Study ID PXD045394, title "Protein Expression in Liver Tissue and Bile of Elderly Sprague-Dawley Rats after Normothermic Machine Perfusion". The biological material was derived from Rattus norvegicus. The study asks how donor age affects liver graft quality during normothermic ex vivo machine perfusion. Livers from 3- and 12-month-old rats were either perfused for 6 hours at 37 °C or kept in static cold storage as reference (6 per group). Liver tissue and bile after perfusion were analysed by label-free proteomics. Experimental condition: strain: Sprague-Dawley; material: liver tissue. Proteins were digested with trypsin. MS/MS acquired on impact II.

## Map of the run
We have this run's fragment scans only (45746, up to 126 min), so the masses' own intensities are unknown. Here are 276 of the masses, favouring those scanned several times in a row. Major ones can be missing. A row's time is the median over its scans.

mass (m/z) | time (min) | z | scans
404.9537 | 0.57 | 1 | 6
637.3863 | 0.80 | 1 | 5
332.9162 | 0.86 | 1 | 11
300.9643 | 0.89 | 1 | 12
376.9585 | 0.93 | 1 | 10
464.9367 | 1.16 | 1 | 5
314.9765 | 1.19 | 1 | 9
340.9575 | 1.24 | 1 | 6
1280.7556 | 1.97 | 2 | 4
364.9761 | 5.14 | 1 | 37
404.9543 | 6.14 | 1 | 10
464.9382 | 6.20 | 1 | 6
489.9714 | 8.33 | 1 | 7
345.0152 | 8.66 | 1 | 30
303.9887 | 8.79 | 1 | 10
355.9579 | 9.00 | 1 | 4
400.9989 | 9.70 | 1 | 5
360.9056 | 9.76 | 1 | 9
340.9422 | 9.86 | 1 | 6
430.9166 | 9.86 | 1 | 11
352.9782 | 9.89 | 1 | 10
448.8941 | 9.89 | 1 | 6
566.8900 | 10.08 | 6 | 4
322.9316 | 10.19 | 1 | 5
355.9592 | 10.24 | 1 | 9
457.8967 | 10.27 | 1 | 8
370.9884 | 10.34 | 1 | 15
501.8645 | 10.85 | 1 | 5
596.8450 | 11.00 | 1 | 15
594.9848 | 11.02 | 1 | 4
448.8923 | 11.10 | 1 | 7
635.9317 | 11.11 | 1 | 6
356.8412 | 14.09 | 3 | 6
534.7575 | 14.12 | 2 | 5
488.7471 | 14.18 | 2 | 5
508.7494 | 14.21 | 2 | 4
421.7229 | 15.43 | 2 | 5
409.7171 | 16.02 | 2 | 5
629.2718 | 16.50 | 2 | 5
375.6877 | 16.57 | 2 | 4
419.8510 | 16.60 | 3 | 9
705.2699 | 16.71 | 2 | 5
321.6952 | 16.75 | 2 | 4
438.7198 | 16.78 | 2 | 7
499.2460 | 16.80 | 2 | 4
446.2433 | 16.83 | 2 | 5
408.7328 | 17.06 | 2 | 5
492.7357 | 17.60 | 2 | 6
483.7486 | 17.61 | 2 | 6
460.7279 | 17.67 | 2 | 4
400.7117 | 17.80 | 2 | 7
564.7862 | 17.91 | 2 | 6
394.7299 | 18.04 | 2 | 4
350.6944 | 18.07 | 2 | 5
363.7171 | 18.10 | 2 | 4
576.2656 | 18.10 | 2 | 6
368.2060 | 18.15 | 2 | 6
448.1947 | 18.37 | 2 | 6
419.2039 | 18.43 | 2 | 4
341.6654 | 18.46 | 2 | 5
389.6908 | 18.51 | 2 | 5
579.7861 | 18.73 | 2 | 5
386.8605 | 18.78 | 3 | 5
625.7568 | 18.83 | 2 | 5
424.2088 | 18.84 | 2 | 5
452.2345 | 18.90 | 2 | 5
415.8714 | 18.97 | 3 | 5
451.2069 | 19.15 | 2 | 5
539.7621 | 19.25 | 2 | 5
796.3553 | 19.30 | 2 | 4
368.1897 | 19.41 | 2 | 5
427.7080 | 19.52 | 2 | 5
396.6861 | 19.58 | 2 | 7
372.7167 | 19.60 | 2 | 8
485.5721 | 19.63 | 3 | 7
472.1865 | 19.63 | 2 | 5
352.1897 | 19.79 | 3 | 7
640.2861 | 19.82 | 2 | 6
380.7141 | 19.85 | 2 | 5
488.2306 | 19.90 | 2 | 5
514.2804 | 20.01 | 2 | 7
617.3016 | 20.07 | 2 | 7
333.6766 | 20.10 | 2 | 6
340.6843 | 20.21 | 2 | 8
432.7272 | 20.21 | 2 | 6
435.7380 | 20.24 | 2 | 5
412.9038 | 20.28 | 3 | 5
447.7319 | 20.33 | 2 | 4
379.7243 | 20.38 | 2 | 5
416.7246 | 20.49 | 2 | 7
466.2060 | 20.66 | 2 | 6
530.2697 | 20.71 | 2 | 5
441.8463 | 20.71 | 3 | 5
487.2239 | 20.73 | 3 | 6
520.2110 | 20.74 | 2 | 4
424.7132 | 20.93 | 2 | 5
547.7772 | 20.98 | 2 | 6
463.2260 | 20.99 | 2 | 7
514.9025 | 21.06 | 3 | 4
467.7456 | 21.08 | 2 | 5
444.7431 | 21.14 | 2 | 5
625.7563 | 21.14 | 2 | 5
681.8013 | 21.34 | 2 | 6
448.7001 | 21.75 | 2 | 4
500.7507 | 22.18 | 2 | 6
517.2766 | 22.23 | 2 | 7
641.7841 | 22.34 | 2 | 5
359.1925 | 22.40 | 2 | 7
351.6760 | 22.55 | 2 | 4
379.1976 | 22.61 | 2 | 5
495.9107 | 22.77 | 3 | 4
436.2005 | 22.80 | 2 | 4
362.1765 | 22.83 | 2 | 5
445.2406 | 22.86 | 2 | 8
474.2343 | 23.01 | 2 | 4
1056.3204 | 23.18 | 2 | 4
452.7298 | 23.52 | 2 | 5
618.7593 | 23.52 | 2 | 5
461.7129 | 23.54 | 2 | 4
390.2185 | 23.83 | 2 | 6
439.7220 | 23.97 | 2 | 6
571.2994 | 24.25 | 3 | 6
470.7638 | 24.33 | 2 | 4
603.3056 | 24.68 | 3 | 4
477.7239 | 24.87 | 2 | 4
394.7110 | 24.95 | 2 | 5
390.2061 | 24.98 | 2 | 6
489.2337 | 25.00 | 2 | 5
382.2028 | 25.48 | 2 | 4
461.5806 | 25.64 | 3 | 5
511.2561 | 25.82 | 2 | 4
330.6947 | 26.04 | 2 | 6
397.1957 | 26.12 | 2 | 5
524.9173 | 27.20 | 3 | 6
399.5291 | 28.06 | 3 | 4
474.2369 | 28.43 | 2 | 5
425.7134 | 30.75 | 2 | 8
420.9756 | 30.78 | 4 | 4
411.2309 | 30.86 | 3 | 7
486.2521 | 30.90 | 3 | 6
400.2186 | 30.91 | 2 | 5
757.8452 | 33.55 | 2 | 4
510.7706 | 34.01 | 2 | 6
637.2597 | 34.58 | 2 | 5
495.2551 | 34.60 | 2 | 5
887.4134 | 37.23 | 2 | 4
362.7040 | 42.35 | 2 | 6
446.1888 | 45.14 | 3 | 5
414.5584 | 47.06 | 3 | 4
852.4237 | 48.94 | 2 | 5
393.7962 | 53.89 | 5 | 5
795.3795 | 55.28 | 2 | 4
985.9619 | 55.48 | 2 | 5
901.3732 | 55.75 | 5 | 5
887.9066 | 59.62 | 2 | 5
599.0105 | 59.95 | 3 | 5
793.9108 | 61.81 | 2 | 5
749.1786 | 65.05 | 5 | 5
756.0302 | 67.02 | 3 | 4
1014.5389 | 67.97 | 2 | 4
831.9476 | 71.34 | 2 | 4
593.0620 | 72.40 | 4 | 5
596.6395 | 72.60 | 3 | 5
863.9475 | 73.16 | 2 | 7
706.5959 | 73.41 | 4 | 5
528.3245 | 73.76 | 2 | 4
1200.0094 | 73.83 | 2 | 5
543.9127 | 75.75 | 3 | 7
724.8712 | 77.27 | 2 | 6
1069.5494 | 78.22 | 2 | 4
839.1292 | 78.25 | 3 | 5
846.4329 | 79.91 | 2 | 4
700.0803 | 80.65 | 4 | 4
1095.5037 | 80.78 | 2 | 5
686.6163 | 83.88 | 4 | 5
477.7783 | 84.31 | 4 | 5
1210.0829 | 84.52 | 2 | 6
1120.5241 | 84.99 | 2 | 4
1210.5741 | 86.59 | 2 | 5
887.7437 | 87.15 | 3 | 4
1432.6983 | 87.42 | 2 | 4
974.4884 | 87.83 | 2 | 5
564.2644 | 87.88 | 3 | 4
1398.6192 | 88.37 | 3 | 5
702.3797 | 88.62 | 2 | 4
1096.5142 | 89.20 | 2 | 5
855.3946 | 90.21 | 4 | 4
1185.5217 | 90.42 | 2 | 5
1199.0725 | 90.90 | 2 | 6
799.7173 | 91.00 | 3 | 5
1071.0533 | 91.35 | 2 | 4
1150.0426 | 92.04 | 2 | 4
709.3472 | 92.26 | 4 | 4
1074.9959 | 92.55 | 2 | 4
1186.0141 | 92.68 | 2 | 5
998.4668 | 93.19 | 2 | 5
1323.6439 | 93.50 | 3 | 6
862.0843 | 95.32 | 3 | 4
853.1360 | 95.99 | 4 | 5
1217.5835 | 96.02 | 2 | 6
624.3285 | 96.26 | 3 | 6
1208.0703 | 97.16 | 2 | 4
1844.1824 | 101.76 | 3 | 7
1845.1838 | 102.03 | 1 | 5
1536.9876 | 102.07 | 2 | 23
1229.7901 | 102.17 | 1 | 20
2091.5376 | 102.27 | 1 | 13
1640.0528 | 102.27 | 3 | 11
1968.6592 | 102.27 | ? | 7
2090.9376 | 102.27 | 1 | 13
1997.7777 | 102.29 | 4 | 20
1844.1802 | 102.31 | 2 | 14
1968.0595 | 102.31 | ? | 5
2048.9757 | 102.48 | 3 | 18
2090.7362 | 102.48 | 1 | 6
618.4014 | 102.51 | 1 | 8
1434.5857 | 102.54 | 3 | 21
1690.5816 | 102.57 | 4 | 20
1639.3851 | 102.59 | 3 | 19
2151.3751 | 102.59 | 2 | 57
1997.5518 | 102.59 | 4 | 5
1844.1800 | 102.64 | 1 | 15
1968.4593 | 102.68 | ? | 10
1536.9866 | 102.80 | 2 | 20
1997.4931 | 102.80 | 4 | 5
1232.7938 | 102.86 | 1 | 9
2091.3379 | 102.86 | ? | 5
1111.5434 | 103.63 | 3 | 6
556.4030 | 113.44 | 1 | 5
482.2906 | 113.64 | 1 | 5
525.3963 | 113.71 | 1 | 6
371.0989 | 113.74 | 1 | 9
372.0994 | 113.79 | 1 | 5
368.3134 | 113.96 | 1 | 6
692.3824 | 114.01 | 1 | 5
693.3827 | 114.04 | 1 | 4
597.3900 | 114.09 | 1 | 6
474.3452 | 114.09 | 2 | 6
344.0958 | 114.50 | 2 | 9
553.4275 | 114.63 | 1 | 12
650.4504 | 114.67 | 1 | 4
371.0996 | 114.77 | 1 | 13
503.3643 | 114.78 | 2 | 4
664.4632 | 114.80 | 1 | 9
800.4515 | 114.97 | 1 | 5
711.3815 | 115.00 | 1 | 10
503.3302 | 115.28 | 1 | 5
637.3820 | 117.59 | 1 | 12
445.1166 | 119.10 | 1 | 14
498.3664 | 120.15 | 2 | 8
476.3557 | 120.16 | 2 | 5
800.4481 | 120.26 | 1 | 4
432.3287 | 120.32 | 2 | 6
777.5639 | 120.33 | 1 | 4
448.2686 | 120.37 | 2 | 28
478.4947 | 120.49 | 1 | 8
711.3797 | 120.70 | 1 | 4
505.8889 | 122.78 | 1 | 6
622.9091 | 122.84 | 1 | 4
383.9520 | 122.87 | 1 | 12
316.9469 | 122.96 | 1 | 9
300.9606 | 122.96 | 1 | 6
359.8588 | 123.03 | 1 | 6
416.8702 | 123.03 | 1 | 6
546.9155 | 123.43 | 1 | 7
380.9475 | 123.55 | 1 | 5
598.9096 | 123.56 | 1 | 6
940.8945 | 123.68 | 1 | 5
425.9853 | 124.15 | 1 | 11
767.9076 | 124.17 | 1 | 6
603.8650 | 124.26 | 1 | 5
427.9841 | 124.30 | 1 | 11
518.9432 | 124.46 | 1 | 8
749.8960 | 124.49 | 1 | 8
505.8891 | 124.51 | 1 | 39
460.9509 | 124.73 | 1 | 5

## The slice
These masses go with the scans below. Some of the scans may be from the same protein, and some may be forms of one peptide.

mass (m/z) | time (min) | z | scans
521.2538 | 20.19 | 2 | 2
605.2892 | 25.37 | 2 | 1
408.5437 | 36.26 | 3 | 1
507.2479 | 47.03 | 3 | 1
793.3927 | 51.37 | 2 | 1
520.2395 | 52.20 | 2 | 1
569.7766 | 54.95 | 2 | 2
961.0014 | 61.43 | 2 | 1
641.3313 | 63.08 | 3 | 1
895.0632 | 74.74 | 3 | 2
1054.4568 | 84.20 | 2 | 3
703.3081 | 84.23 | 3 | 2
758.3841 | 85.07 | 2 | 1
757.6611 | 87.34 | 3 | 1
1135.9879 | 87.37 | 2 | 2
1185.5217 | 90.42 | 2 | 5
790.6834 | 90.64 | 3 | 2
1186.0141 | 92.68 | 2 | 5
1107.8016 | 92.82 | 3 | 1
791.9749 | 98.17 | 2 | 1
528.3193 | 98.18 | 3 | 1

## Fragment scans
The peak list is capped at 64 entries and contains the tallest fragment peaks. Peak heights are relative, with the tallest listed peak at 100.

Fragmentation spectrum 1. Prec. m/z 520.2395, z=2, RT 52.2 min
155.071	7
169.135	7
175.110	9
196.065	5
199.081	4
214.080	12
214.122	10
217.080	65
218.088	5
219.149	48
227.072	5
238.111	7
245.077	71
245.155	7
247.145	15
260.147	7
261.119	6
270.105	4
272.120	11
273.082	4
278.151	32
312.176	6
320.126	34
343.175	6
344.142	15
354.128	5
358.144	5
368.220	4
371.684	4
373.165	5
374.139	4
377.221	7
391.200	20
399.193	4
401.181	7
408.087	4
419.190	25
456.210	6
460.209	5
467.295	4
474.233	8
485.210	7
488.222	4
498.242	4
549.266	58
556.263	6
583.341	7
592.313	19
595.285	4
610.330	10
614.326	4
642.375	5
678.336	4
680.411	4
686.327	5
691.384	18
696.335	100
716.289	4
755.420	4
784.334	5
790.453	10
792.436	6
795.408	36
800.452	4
Possible sequences:
- DEVFGDVMK | very strong
Source protein: UMP-CMP kinase (Cmpk1, Q4KM73)
Interpreted peaks: a2 (217.080); int VF-28 (219.149); y4-17^2 (238.111); b2 (245.077); int VF (247.145); y2 (278.151); b3 (344.142); y3 (377.221); int VFGD (419.190); y4-18 (474.233); y5 (549.266); y6-18 (678.336); y6 (696.335); y7 (795.408)

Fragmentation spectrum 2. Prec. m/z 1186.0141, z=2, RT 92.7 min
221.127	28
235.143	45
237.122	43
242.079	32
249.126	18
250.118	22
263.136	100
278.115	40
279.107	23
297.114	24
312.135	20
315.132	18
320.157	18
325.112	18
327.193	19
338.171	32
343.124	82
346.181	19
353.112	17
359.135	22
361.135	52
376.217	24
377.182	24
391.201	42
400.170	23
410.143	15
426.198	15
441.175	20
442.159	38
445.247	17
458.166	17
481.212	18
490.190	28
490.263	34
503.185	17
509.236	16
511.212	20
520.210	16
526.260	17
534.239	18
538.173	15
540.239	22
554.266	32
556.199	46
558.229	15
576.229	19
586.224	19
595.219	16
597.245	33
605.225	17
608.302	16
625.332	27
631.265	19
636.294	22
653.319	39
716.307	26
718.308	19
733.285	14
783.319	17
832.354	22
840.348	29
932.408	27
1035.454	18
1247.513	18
Possible sequences:
- VYINYYDMNAANVGWN(+0.98)GSTFA | strong
Source protein: Macrophage migration inhibitory factor (Mif, P30904)
Interpreted peaks: a2 (235.143); y2 (237.122); b2 (263.136); y3-18 (320.157); y3 (338.171); b3 (376.217); int NYY (441.175); int YYD (442.159); b4 (490.263); int NYYD (556.199); y6 (597.245); a5 (625.332); b5-17 (636.294); b5 (653.319); y7 (783.319); y8 (840.348); y10-18 (1035.454); b10 (1247.513)

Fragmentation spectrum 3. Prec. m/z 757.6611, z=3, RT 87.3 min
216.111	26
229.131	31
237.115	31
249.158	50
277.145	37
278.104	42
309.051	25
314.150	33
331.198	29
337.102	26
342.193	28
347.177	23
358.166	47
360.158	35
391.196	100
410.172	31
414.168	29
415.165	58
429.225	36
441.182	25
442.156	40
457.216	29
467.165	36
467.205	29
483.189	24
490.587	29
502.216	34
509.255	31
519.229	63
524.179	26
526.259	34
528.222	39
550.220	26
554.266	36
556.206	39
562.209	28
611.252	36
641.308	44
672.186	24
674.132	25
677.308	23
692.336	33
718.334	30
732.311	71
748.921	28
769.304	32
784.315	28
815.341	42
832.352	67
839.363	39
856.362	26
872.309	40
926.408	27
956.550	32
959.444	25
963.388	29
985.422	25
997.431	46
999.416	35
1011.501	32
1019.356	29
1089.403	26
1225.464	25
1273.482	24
Possible sequences:
- YINYYDMNAANVGWNGSTFA | strong
Source protein: Macrophage migration inhibitory factor (Mif, P30904)
Interpreted peaks: a2 (249.158); b3 (391.196); b4 (554.266); b6 (832.352); y8 (839.363); b7 (963.388)

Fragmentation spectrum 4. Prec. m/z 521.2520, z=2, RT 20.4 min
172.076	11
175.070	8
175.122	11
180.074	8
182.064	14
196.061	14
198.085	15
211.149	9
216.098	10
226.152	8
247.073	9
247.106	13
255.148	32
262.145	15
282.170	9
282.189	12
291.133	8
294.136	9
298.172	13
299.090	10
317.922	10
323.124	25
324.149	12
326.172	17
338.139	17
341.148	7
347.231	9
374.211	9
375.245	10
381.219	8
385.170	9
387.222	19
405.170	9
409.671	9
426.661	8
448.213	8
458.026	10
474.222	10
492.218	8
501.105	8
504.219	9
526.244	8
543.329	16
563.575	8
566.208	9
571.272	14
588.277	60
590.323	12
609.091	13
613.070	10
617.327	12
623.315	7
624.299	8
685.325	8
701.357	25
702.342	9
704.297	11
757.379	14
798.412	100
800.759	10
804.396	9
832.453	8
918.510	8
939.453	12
Possible sequences:
- QDPLSDNPR | strong
Source protein: Serum paraoxonase/lactonase 3 (Pon3, Q68FP2)
Interpreted peaks: y1 (175.122); a2 (216.098); y2-17 (255.148); int DPL (326.172); b3 (341.148); y8-18^2 (448.213); y5 (588.277); int PLSDNP (624.299); y6 (701.357); y7 (798.412)

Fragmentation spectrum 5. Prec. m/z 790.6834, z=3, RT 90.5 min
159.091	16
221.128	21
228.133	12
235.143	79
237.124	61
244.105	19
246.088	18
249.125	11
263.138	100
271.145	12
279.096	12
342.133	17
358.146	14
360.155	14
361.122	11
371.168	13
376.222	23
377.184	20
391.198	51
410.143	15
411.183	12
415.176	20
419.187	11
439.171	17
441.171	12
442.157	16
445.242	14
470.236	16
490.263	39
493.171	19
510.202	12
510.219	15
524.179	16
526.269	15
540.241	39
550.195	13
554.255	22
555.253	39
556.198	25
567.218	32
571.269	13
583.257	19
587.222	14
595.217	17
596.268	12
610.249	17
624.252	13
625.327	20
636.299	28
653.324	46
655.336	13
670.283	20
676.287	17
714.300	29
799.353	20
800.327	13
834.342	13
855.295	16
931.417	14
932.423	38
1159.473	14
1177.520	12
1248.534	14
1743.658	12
Compared with scan 2, the neutral mass is about 0.99 Da lighter. The peaks in common include scan 2's b2, b3, b4, b5 and y2. Shifted by that mass: that scan's y6 to 596.268.
Possible sequences:
- VYINYYDMNAANVGWNGSTFA | strong
Source protein: Macrophage migration inhibitory factor (Mif, P30904)
Interpreted peaks: immonium W (159.091); a2 (235.143); y2 (237.124); b2 (263.138); int NAAN (371.168); b3 (376.222); int YIN (391.198); int YYD (442.157); b4 (490.263); int YDMN (524.179); int NYYD (556.198); y6 (596.268); b5-17 (636.299); b5 (653.324); b6-17 (799.353); b7 (931.417); b9-17 (1159.473); y12-17 (1177.520)

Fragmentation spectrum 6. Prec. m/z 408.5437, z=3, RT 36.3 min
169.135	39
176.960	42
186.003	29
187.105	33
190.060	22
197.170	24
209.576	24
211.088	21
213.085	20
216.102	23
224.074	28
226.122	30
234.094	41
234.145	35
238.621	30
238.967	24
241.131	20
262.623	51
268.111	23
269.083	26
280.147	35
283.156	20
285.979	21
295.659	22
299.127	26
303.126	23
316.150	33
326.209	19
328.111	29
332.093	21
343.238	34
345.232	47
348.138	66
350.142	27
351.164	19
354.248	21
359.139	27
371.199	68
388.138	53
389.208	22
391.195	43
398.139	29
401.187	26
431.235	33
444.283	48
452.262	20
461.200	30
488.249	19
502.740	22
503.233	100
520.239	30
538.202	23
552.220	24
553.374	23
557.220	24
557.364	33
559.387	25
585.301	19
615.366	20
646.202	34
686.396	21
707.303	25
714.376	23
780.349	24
Possible sequences:
- HNNWDLTPVK | strong
Source protein: Serum paraoxonase/lactonase 3 (Pon3, Q68FP2)
Interpreted peaks: b2-18 (234.094); b4-17^2 (268.111); y3-17 (326.209); y3 (343.238); b3-18 (348.138); y4 (444.283); b4 (552.220); y5 (557.364); b6 (780.349)

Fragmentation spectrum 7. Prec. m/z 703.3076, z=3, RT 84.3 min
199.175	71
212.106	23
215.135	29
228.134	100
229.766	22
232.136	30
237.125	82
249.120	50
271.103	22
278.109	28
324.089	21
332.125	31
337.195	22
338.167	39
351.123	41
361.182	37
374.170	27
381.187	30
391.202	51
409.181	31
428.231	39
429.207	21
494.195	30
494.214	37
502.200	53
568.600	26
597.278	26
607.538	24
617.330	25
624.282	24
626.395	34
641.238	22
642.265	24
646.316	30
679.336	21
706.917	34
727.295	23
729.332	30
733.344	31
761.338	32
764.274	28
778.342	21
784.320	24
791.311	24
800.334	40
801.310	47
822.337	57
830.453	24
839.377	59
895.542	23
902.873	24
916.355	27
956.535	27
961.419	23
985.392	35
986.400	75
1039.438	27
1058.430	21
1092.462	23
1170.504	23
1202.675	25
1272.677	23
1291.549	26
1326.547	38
Relative to scan 3, this peptide measures about 163.06 Da lighter. Shared peaks include scan 3's y8. Moved by the same mass: scan 3's b3 to 228.134 (b2 here), b4 to 391.202 (b3 here), b7 to 800.334 (b6 here).
Possible sequences:
- INYYDMNAANVGWNGSTFA | strong
Source protein: Macrophage migration inhibitory factor (Mif, P30904)
Interpreted peaks: b2 (228.134); y2 (237.125); y3 (338.167); b3-17 (374.170); b3 (391.202); b6 (800.334); y8-17 (822.337); y8 (839.377); b8 (985.392); b9-17 (1039.438); b10 (1170.504); y13-17 (1291.549)

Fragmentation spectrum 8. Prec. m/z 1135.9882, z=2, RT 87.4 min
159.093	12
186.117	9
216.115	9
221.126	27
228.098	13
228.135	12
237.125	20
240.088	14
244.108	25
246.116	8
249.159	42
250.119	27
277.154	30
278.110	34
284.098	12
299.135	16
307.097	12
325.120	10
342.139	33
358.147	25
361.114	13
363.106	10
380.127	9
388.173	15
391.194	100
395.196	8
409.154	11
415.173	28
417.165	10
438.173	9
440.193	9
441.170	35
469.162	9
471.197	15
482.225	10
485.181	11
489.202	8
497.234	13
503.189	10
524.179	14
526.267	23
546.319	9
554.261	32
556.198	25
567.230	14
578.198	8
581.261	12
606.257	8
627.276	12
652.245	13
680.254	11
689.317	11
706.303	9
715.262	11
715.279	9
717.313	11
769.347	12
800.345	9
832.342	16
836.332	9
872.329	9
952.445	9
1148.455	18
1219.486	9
Same neutral mass as scan 3, in a different charge state and at about the same time. Shared peaks include scan 3's b3, b4 and b6.
Possible sequences:
- YINYYDMNAANVGWNGSTFA | strong
Source protein: Macrophage migration inhibitory factor (Mif, P30904)
Interpreted peaks: immonium W (159.093); y2 (237.125); a2 (249.159); b2 (277.154); int GWN (358.147); int DMN (361.114); b3 (391.194); int NYY (441.170); y5 (482.225); int YDMN (524.179); b4 (554.261); int NYYD (556.198); b5 (717.313); b6 (832.342); b9 (1148.455); b10 (1219.486)

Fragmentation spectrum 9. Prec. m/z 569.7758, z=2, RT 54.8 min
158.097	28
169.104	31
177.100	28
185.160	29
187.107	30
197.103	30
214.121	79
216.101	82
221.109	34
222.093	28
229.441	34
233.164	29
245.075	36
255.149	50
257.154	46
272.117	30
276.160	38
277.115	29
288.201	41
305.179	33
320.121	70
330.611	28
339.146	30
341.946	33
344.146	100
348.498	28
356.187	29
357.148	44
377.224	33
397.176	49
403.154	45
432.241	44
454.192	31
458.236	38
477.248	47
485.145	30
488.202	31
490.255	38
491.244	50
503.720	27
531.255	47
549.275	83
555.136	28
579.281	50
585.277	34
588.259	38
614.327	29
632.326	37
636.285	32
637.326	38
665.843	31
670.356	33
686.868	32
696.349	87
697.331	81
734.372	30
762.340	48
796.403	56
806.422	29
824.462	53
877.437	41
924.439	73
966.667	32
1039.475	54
Against scan 1, the neutral mass is about 99.07 Da heavier. The peaks in common include that scan's y3, y5 and y6. Shifted by that mass: scan 1's b2 to 344.146 (b3 here).
Possible sequences:
- VDEVFGDVMK | very strong
Source protein: UMP-CMP kinase (Cmpk1, Q4KM73)
Interpreted peaks: a2 (187.107); b3 (344.146); y3 (377.224); y5-18 (531.255); y5 (549.275); y6 (696.349); b7 (762.340); y8 (924.439); y9 (1039.475)

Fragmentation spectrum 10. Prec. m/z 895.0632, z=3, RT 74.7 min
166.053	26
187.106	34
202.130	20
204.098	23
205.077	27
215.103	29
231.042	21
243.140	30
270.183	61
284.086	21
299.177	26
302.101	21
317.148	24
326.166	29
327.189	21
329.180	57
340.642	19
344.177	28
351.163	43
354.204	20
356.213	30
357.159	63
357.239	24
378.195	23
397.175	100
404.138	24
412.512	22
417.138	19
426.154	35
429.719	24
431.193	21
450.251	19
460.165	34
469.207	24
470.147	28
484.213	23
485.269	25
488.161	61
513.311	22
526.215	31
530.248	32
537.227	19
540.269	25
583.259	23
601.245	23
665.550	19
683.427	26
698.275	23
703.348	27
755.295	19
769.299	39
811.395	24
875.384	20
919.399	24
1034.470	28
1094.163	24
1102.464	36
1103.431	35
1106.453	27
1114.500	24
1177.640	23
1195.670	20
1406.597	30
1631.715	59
Possible sequences: no confident match

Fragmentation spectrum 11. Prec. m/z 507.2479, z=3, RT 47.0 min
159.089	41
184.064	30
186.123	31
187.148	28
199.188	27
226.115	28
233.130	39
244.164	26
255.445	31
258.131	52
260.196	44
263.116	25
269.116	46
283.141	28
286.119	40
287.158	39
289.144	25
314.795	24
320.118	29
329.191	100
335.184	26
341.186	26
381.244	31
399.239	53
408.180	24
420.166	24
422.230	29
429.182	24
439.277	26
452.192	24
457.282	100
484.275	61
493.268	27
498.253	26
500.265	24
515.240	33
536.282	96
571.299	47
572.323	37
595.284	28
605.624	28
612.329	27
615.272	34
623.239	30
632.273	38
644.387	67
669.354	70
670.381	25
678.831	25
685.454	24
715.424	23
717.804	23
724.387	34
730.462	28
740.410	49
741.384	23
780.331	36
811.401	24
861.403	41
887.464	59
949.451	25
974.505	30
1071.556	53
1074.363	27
Possible sequences:
- YPGMPSFAPDKPGR | very strong
Source protein: Serum paraoxonase/lactonase 3 (Pon3, Q68FP2)
Interpreted peaks: a2 (233.130); int PGM (286.119); y3 (329.191); y6^2 (335.184); y4-18 (439.277); y4 (457.282); y10^2 (536.282); y5 (572.323); b6-18 (615.272); y6 (669.354); y13^2 (678.831); y7 (740.410); b7 (780.331); y8 (887.464); y9 (974.505); y10 (1071.556)

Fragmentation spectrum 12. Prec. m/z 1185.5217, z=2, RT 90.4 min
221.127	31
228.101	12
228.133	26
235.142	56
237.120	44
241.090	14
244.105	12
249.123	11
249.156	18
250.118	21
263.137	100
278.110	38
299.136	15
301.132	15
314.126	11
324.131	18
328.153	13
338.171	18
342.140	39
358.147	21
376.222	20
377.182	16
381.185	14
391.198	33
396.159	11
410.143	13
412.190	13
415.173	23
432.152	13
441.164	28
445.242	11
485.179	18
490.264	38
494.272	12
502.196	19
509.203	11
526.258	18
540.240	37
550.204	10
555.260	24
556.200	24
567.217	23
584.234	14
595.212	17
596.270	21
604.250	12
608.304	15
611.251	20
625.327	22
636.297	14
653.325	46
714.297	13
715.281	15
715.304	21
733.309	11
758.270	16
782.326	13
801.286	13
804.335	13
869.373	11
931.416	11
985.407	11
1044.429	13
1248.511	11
The same neutral mass as scan 5, in a different charge state and at about the same time. Recurring here: that scan's b2, b3, b4, b5, b7, y2 and y6.
Possible sequences:
- VYINYYDMNAANVGWNGSTFA | strong
Source protein: Macrophage migration inhibitory factor (Mif, P30904)
Interpreted peaks: a2 (235.142); y2 (237.120); b2 (263.137); y3 (338.171); int GWN (358.147); b3 (376.222); int YIN (391.198); int GWNG (415.173); int DMNA (432.152); b4 (490.264); int NYYD (556.200); y6 (596.270); a5 (625.327); b5-17 (636.297); b5 (653.325); b7 (931.416); b8-18 (1044.429)

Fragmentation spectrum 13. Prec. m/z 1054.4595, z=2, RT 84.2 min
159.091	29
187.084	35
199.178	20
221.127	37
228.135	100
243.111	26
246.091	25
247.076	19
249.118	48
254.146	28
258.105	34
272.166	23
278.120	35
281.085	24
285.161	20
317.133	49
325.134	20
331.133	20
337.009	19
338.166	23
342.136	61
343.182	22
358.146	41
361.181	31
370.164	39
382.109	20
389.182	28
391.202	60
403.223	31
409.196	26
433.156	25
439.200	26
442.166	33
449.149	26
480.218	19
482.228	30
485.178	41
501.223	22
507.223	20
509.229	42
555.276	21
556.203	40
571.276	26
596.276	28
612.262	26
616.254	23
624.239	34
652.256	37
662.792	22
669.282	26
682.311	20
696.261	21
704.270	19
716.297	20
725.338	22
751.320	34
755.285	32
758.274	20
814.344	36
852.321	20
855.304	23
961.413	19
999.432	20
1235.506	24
Same neutral mass as scan 7, at another charge and at about the same time. The peaks in common include scan 7's b2, b3 and y3.
Possible sequences:
- INYYDMNAANVGWNGSTFA | moderate
Source protein: Macrophage migration inhibitory factor (Mif, P30904), if the peptide is right
Interpreted peaks: immonium W (159.091); b2 (228.135); y3 (338.166); b3 (391.202); y5 (482.228); y6 (596.276); b5-17 (652.256); b5 (669.282)

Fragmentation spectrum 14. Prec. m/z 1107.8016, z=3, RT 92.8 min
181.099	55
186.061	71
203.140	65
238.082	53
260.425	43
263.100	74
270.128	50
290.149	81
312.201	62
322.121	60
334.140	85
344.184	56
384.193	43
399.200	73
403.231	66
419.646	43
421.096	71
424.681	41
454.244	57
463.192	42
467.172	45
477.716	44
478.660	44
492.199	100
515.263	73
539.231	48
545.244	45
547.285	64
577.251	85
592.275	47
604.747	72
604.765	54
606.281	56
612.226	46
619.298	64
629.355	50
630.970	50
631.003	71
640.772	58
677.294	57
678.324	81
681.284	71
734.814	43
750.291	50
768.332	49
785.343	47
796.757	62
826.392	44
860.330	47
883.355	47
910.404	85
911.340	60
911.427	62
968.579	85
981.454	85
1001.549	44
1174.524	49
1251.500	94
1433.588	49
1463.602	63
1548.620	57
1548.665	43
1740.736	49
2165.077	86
Possible sequences:
- GWWDGKEEFDFAAAYSYTDTATMMTSPSR | weak
Source protein: Secernin 3 (Scrn3, A0A0G2K189), if the peptide is right
Interpreted peaks: y5 (547.285); y6 (678.324); b12^2 (734.814); y8 (910.404); y9 (981.454); y14 (1548.665)

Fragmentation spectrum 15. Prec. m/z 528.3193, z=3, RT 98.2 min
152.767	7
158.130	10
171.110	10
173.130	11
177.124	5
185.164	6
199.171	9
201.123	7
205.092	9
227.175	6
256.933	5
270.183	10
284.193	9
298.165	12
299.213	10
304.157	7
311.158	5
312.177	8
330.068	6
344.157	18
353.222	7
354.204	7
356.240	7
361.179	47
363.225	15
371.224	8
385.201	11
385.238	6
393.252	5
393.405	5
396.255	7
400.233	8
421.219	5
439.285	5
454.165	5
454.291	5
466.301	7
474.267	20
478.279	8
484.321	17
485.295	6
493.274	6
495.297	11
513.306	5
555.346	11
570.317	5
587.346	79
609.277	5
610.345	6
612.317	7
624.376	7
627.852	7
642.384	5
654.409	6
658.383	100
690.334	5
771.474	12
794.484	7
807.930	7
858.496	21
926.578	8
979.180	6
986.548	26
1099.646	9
Possible sequences:
- VALTVLGASLALLGER | very strong
Source protein: Serum paraoxonase/lactonase 3 (Pon3, Q68FP2)
Interpreted peaks: b2 (171.110); int TV (201.123); b3 (284.193); y2 (304.157); y3-17 (344.157); y3 (361.179); int TVLG (371.224); b4 (385.238); b5-18 (466.301); y4 (474.267); y15^3 (495.297); y5-17 (570.317); y5 (587.346); b7 (654.409); y6 (658.383); y7 (771.474); b9-18 (794.484); y8 (858.496); y10 (986.548); y11 (1099.646)

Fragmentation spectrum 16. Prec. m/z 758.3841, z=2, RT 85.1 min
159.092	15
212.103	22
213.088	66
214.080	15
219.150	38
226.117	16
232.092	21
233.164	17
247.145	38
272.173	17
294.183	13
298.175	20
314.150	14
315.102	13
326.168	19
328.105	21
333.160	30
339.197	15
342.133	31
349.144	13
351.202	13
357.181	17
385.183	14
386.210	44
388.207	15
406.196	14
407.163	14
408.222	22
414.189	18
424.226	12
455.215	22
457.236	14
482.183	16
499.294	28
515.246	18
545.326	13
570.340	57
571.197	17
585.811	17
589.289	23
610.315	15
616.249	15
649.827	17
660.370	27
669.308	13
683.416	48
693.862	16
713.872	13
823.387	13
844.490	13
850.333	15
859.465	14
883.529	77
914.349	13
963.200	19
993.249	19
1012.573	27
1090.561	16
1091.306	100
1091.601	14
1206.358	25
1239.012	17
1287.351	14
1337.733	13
Possible sequences: none found

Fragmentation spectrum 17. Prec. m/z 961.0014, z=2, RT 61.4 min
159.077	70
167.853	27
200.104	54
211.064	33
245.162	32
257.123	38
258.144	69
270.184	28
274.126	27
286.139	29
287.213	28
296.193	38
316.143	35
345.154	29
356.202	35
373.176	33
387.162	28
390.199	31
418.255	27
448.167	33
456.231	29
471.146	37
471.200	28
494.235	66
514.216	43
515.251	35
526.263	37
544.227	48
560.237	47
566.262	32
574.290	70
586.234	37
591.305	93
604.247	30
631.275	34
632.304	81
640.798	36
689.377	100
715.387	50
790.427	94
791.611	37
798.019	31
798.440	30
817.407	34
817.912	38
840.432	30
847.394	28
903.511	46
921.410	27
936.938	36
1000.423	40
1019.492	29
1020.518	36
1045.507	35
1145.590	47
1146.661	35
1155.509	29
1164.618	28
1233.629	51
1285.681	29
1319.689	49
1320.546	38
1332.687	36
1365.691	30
Possible sequences:
- VVAQGFSSANGITVSLDQK | strong
Source protein: Serum paraoxonase/lactonase 3 (Pon3, Q68FP2)
Interpreted peaks: int AQG (257.123); y2-17 (258.144); b3 (270.184); y3-17 (373.176); y3 (390.199); y6 (689.377); y7 (790.427); y16-18^2 (817.407); y16-17^2 (817.912); y8 (903.511); y13 (1319.689)

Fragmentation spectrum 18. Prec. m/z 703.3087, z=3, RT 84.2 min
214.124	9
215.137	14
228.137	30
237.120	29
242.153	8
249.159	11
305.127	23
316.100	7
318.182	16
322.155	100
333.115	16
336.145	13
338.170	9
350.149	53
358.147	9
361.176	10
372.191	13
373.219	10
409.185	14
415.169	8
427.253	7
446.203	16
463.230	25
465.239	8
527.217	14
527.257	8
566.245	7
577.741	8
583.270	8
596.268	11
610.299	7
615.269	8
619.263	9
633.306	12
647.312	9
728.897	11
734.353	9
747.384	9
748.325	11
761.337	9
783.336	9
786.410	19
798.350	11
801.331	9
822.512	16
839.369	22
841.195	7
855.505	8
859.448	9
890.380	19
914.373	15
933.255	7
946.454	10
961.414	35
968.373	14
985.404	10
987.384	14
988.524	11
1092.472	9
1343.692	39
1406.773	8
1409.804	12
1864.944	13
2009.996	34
Same precursor as scan 7 and at about the same time. Recurring here: that scan's b2, b8, y2, y3 and y8.
Possible sequences:
- INYYDMNAANVGWNGSTFA | strong
Source protein: Macrophage migration inhibitory factor (Mif, P30904)
Interpreted peaks: b2 (228.137); y2 (237.120); y3 (338.170); y6 (596.268); y8 (839.369); b7 (914.373); b8-17 (968.373); b8 (985.404)

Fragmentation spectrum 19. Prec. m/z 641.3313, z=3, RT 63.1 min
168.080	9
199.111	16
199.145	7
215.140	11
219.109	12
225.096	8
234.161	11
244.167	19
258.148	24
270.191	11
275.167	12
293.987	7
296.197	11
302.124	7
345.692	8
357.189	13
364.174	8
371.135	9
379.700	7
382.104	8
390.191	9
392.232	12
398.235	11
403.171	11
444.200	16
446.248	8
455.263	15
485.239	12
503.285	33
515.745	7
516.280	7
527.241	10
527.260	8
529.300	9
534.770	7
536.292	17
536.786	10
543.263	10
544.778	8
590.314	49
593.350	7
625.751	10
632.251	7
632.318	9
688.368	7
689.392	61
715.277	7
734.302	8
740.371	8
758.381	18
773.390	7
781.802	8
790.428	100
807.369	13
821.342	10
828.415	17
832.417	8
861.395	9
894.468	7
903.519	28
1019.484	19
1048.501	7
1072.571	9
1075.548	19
Compared with scan 17, the neutral mass is about 0.98 Da heavier. Recurring here: scan 17's y3, y6, y7 and y8.
Possible sequences:
- VVAQGFSSAN(+0.98)GITVSLDQK | strong
Source protein: Serum paraoxonase/lactonase 3 (Pon3, Q68FP2)
Interpreted peaks: b2 (199.145); int IT (215.140); y2-17 (258.148); y2 (275.167); y3 (390.191); b4 (398.235); b5 (455.263); y4 (503.285); y5 (590.314); y6 (689.392); b8-18 (758.381); y7-17 (773.390); y7 (790.428); y8 (903.519); b11 (1019.484); y10 (1075.548)

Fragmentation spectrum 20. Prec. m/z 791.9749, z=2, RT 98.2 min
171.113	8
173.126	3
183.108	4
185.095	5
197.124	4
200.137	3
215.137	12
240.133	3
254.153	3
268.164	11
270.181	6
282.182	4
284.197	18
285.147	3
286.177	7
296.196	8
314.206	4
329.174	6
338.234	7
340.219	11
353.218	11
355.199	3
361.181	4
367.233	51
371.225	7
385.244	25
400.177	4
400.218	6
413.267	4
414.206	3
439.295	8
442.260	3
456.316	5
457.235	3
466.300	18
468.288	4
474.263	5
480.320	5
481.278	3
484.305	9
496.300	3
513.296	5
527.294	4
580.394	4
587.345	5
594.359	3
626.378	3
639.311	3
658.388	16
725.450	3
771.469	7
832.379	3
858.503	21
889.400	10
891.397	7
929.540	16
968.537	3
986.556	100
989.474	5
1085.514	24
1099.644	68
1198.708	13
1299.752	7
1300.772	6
The same neutral mass as scan 15, at another charge and at about the same time. Recurring here: that scan's y3, y4, y5, y6, y7, y8, y10 and y11.
Possible sequences:
- VALTVLGASLALLGER | very strong
Source protein: Serum paraoxonase/lactonase 3 (Pon3, Q68FP2)
Interpreted peaks: b2 (171.113); int LT (215.137); int ALT-18 (268.164); int VLG (270.181); b3 (284.197); int ALT (286.177); int LTV-18 (296.196); int LTV (314.206); y3 (361.181); b4-18 (367.233); int TVLG (371.225); b4 (385.244); a5 (456.316); y4-17 (457.235); b5-18 (466.300); y4 (474.263); b5 (484.305); y5 (587.345); y6 (658.388); b8 (725.450); y7 (771.469); y8 (858.503); y9 (929.540); y10-18 (968.537); y10 (986.556); y11 (1099.644); y12 (1198.708); y13 (1299.752)

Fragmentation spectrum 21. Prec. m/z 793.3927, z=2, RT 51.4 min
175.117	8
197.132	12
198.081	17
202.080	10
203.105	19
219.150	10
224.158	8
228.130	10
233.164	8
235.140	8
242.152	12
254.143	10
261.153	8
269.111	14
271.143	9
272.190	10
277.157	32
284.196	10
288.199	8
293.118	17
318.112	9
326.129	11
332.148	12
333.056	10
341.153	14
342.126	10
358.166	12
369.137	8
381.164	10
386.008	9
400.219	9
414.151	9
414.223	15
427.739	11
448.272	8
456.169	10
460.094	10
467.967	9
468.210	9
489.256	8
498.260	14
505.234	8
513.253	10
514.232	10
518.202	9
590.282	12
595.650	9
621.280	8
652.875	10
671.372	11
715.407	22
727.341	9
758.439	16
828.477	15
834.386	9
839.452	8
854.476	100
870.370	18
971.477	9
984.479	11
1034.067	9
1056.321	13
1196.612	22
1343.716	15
Possible sequences:
- IYNPEDPPGSEVLR | weak
Source protein: Serum paraoxonase/lactonase 3 (Pon3, Q68FP2), if the peptide is right
Interpreted peaks: y1 (175.117); b2 (277.157); y2 (288.199); y8^2 (427.739); y8 (854.476)

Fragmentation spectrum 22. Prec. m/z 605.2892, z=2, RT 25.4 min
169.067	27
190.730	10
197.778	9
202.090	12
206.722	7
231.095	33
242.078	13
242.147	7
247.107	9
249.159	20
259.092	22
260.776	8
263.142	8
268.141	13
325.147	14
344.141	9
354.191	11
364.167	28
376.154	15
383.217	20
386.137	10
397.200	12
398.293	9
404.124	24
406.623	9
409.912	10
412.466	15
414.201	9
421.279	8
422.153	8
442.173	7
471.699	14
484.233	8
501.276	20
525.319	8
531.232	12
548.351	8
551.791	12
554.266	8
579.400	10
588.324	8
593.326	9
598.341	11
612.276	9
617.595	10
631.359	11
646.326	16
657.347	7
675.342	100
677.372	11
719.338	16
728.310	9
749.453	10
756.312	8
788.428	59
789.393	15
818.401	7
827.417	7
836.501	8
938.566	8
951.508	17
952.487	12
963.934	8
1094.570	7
Possible sequences:
- EEYLSSTPQR | weak
Source protein: Dolichyl-diphosphooligosaccharide--protein glycosyltransferase subunit DAD1 (Dad1, P61805), if the peptide is right
Interpreted peaks: a2 (231.095); b2 (259.092); b3 (422.153); y4 (501.276); y6 (675.342); y7 (788.428); y8 (951.508)

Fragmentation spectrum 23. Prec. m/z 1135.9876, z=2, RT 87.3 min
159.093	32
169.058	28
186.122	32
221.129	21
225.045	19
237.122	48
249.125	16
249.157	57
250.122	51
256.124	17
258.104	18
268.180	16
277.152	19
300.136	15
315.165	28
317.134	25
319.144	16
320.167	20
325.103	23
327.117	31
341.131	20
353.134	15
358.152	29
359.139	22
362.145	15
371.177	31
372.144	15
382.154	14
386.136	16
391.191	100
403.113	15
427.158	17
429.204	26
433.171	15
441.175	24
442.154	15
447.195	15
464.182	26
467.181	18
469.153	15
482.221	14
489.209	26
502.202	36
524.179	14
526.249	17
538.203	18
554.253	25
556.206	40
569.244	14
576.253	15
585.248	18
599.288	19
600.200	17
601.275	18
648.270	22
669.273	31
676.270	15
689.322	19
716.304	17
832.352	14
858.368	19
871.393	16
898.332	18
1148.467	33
The same neutral mass as scan 3, at another charge and at about the same time. Recurring here: that scan's b3, b4 and b6.
Possible sequences:
- YINYYDMNAANVGWNGSTFA | moderate
Source protein: Macrophage migration inhibitory factor (Mif, P30904), if the peptide is right
Interpreted peaks: immonium W (159.093); y2 (237.122); a2 (249.157); b2 (277.152); b3 (391.191); int NYY (441.175); int YYD (442.154); y5 (482.221); int YDMN (524.179); b4 (554.253); b6 (832.352); b9 (1148.467)

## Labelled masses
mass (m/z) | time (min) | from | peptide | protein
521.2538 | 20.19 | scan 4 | QDPLSDNPR | Pon3
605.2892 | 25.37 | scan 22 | EEYLSSTPQR (uncertain) | Dad1, if the peptide is right
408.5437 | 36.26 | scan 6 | HNNWDLTPVK | Pon3
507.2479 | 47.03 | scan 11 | YPGMPSFAPDKPGR | Pon3
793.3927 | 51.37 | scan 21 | IYNPEDPPGSEVLR (uncertain) | Pon3, if the peptide is right
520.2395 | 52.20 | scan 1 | DEVFGDVMK | Cmpk1
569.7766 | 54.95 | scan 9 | VDEVFGDVMK | Cmpk1
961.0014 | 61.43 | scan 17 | VVAQGFSSANGITVSLDQK | Pon3
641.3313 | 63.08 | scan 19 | VVAQGFSSAN(+0.98)GITVSLDQK | Pon3
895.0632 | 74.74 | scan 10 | unknown | -
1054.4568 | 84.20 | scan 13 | INYYDMNAANVGWNGSTFA (uncertain) | Mif, if the peptide is right
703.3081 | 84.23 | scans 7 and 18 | INYYDMNAANVGWNGSTFA | Mif
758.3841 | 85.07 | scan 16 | unknown | -
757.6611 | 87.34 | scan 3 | YINYYDMNAANVGWNGSTFA | Mif
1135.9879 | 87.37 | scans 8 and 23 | YINYYDMNAANVGWNGSTFA | Mif
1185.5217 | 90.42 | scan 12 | VYINYYDMNAANVGWNGSTFA | Mif
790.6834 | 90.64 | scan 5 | VYINYYDMNAANVGWNGSTFA | Mif
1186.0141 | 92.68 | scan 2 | VYINYYDMNAANVGWN(+0.98)GSTFA | Mif
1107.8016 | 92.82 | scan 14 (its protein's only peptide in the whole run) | GWWDGKEEFDFAAAYSYTDTATMMTSPSR (uncertain) | Scrn3, if the peptide is right (rests on one peptide)
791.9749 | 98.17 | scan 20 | VALTVLGASLALLGER | Pon3
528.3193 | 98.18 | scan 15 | VALTVLGASLALLGER | Pon3

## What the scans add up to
- Scans 1 and 9: 2 peptides of UMP-CMP kinase (Cmpk1, Q4KM73). These scans cover residues 181-190 of its 196 residues.
- Scans 2, 3, 5, 7, 8, 12 and 18: 3 peptides of Macrophage migration inhibitory factor (Mif, P30904). These scans cover residues 95-115 of its 115 residues. Scans 13 and 23 may belong here too.
- Scans 4, 6, 11, 15, 17, 19 and 20: 5 peptides of Serum paraoxonase/lactonase 3 (Pon3, Q68FP2). These scans cover residues 5-20, 71-84, 214-232, 250-259 and 307-315 of its 354 residues. Scan 21 may belong here too.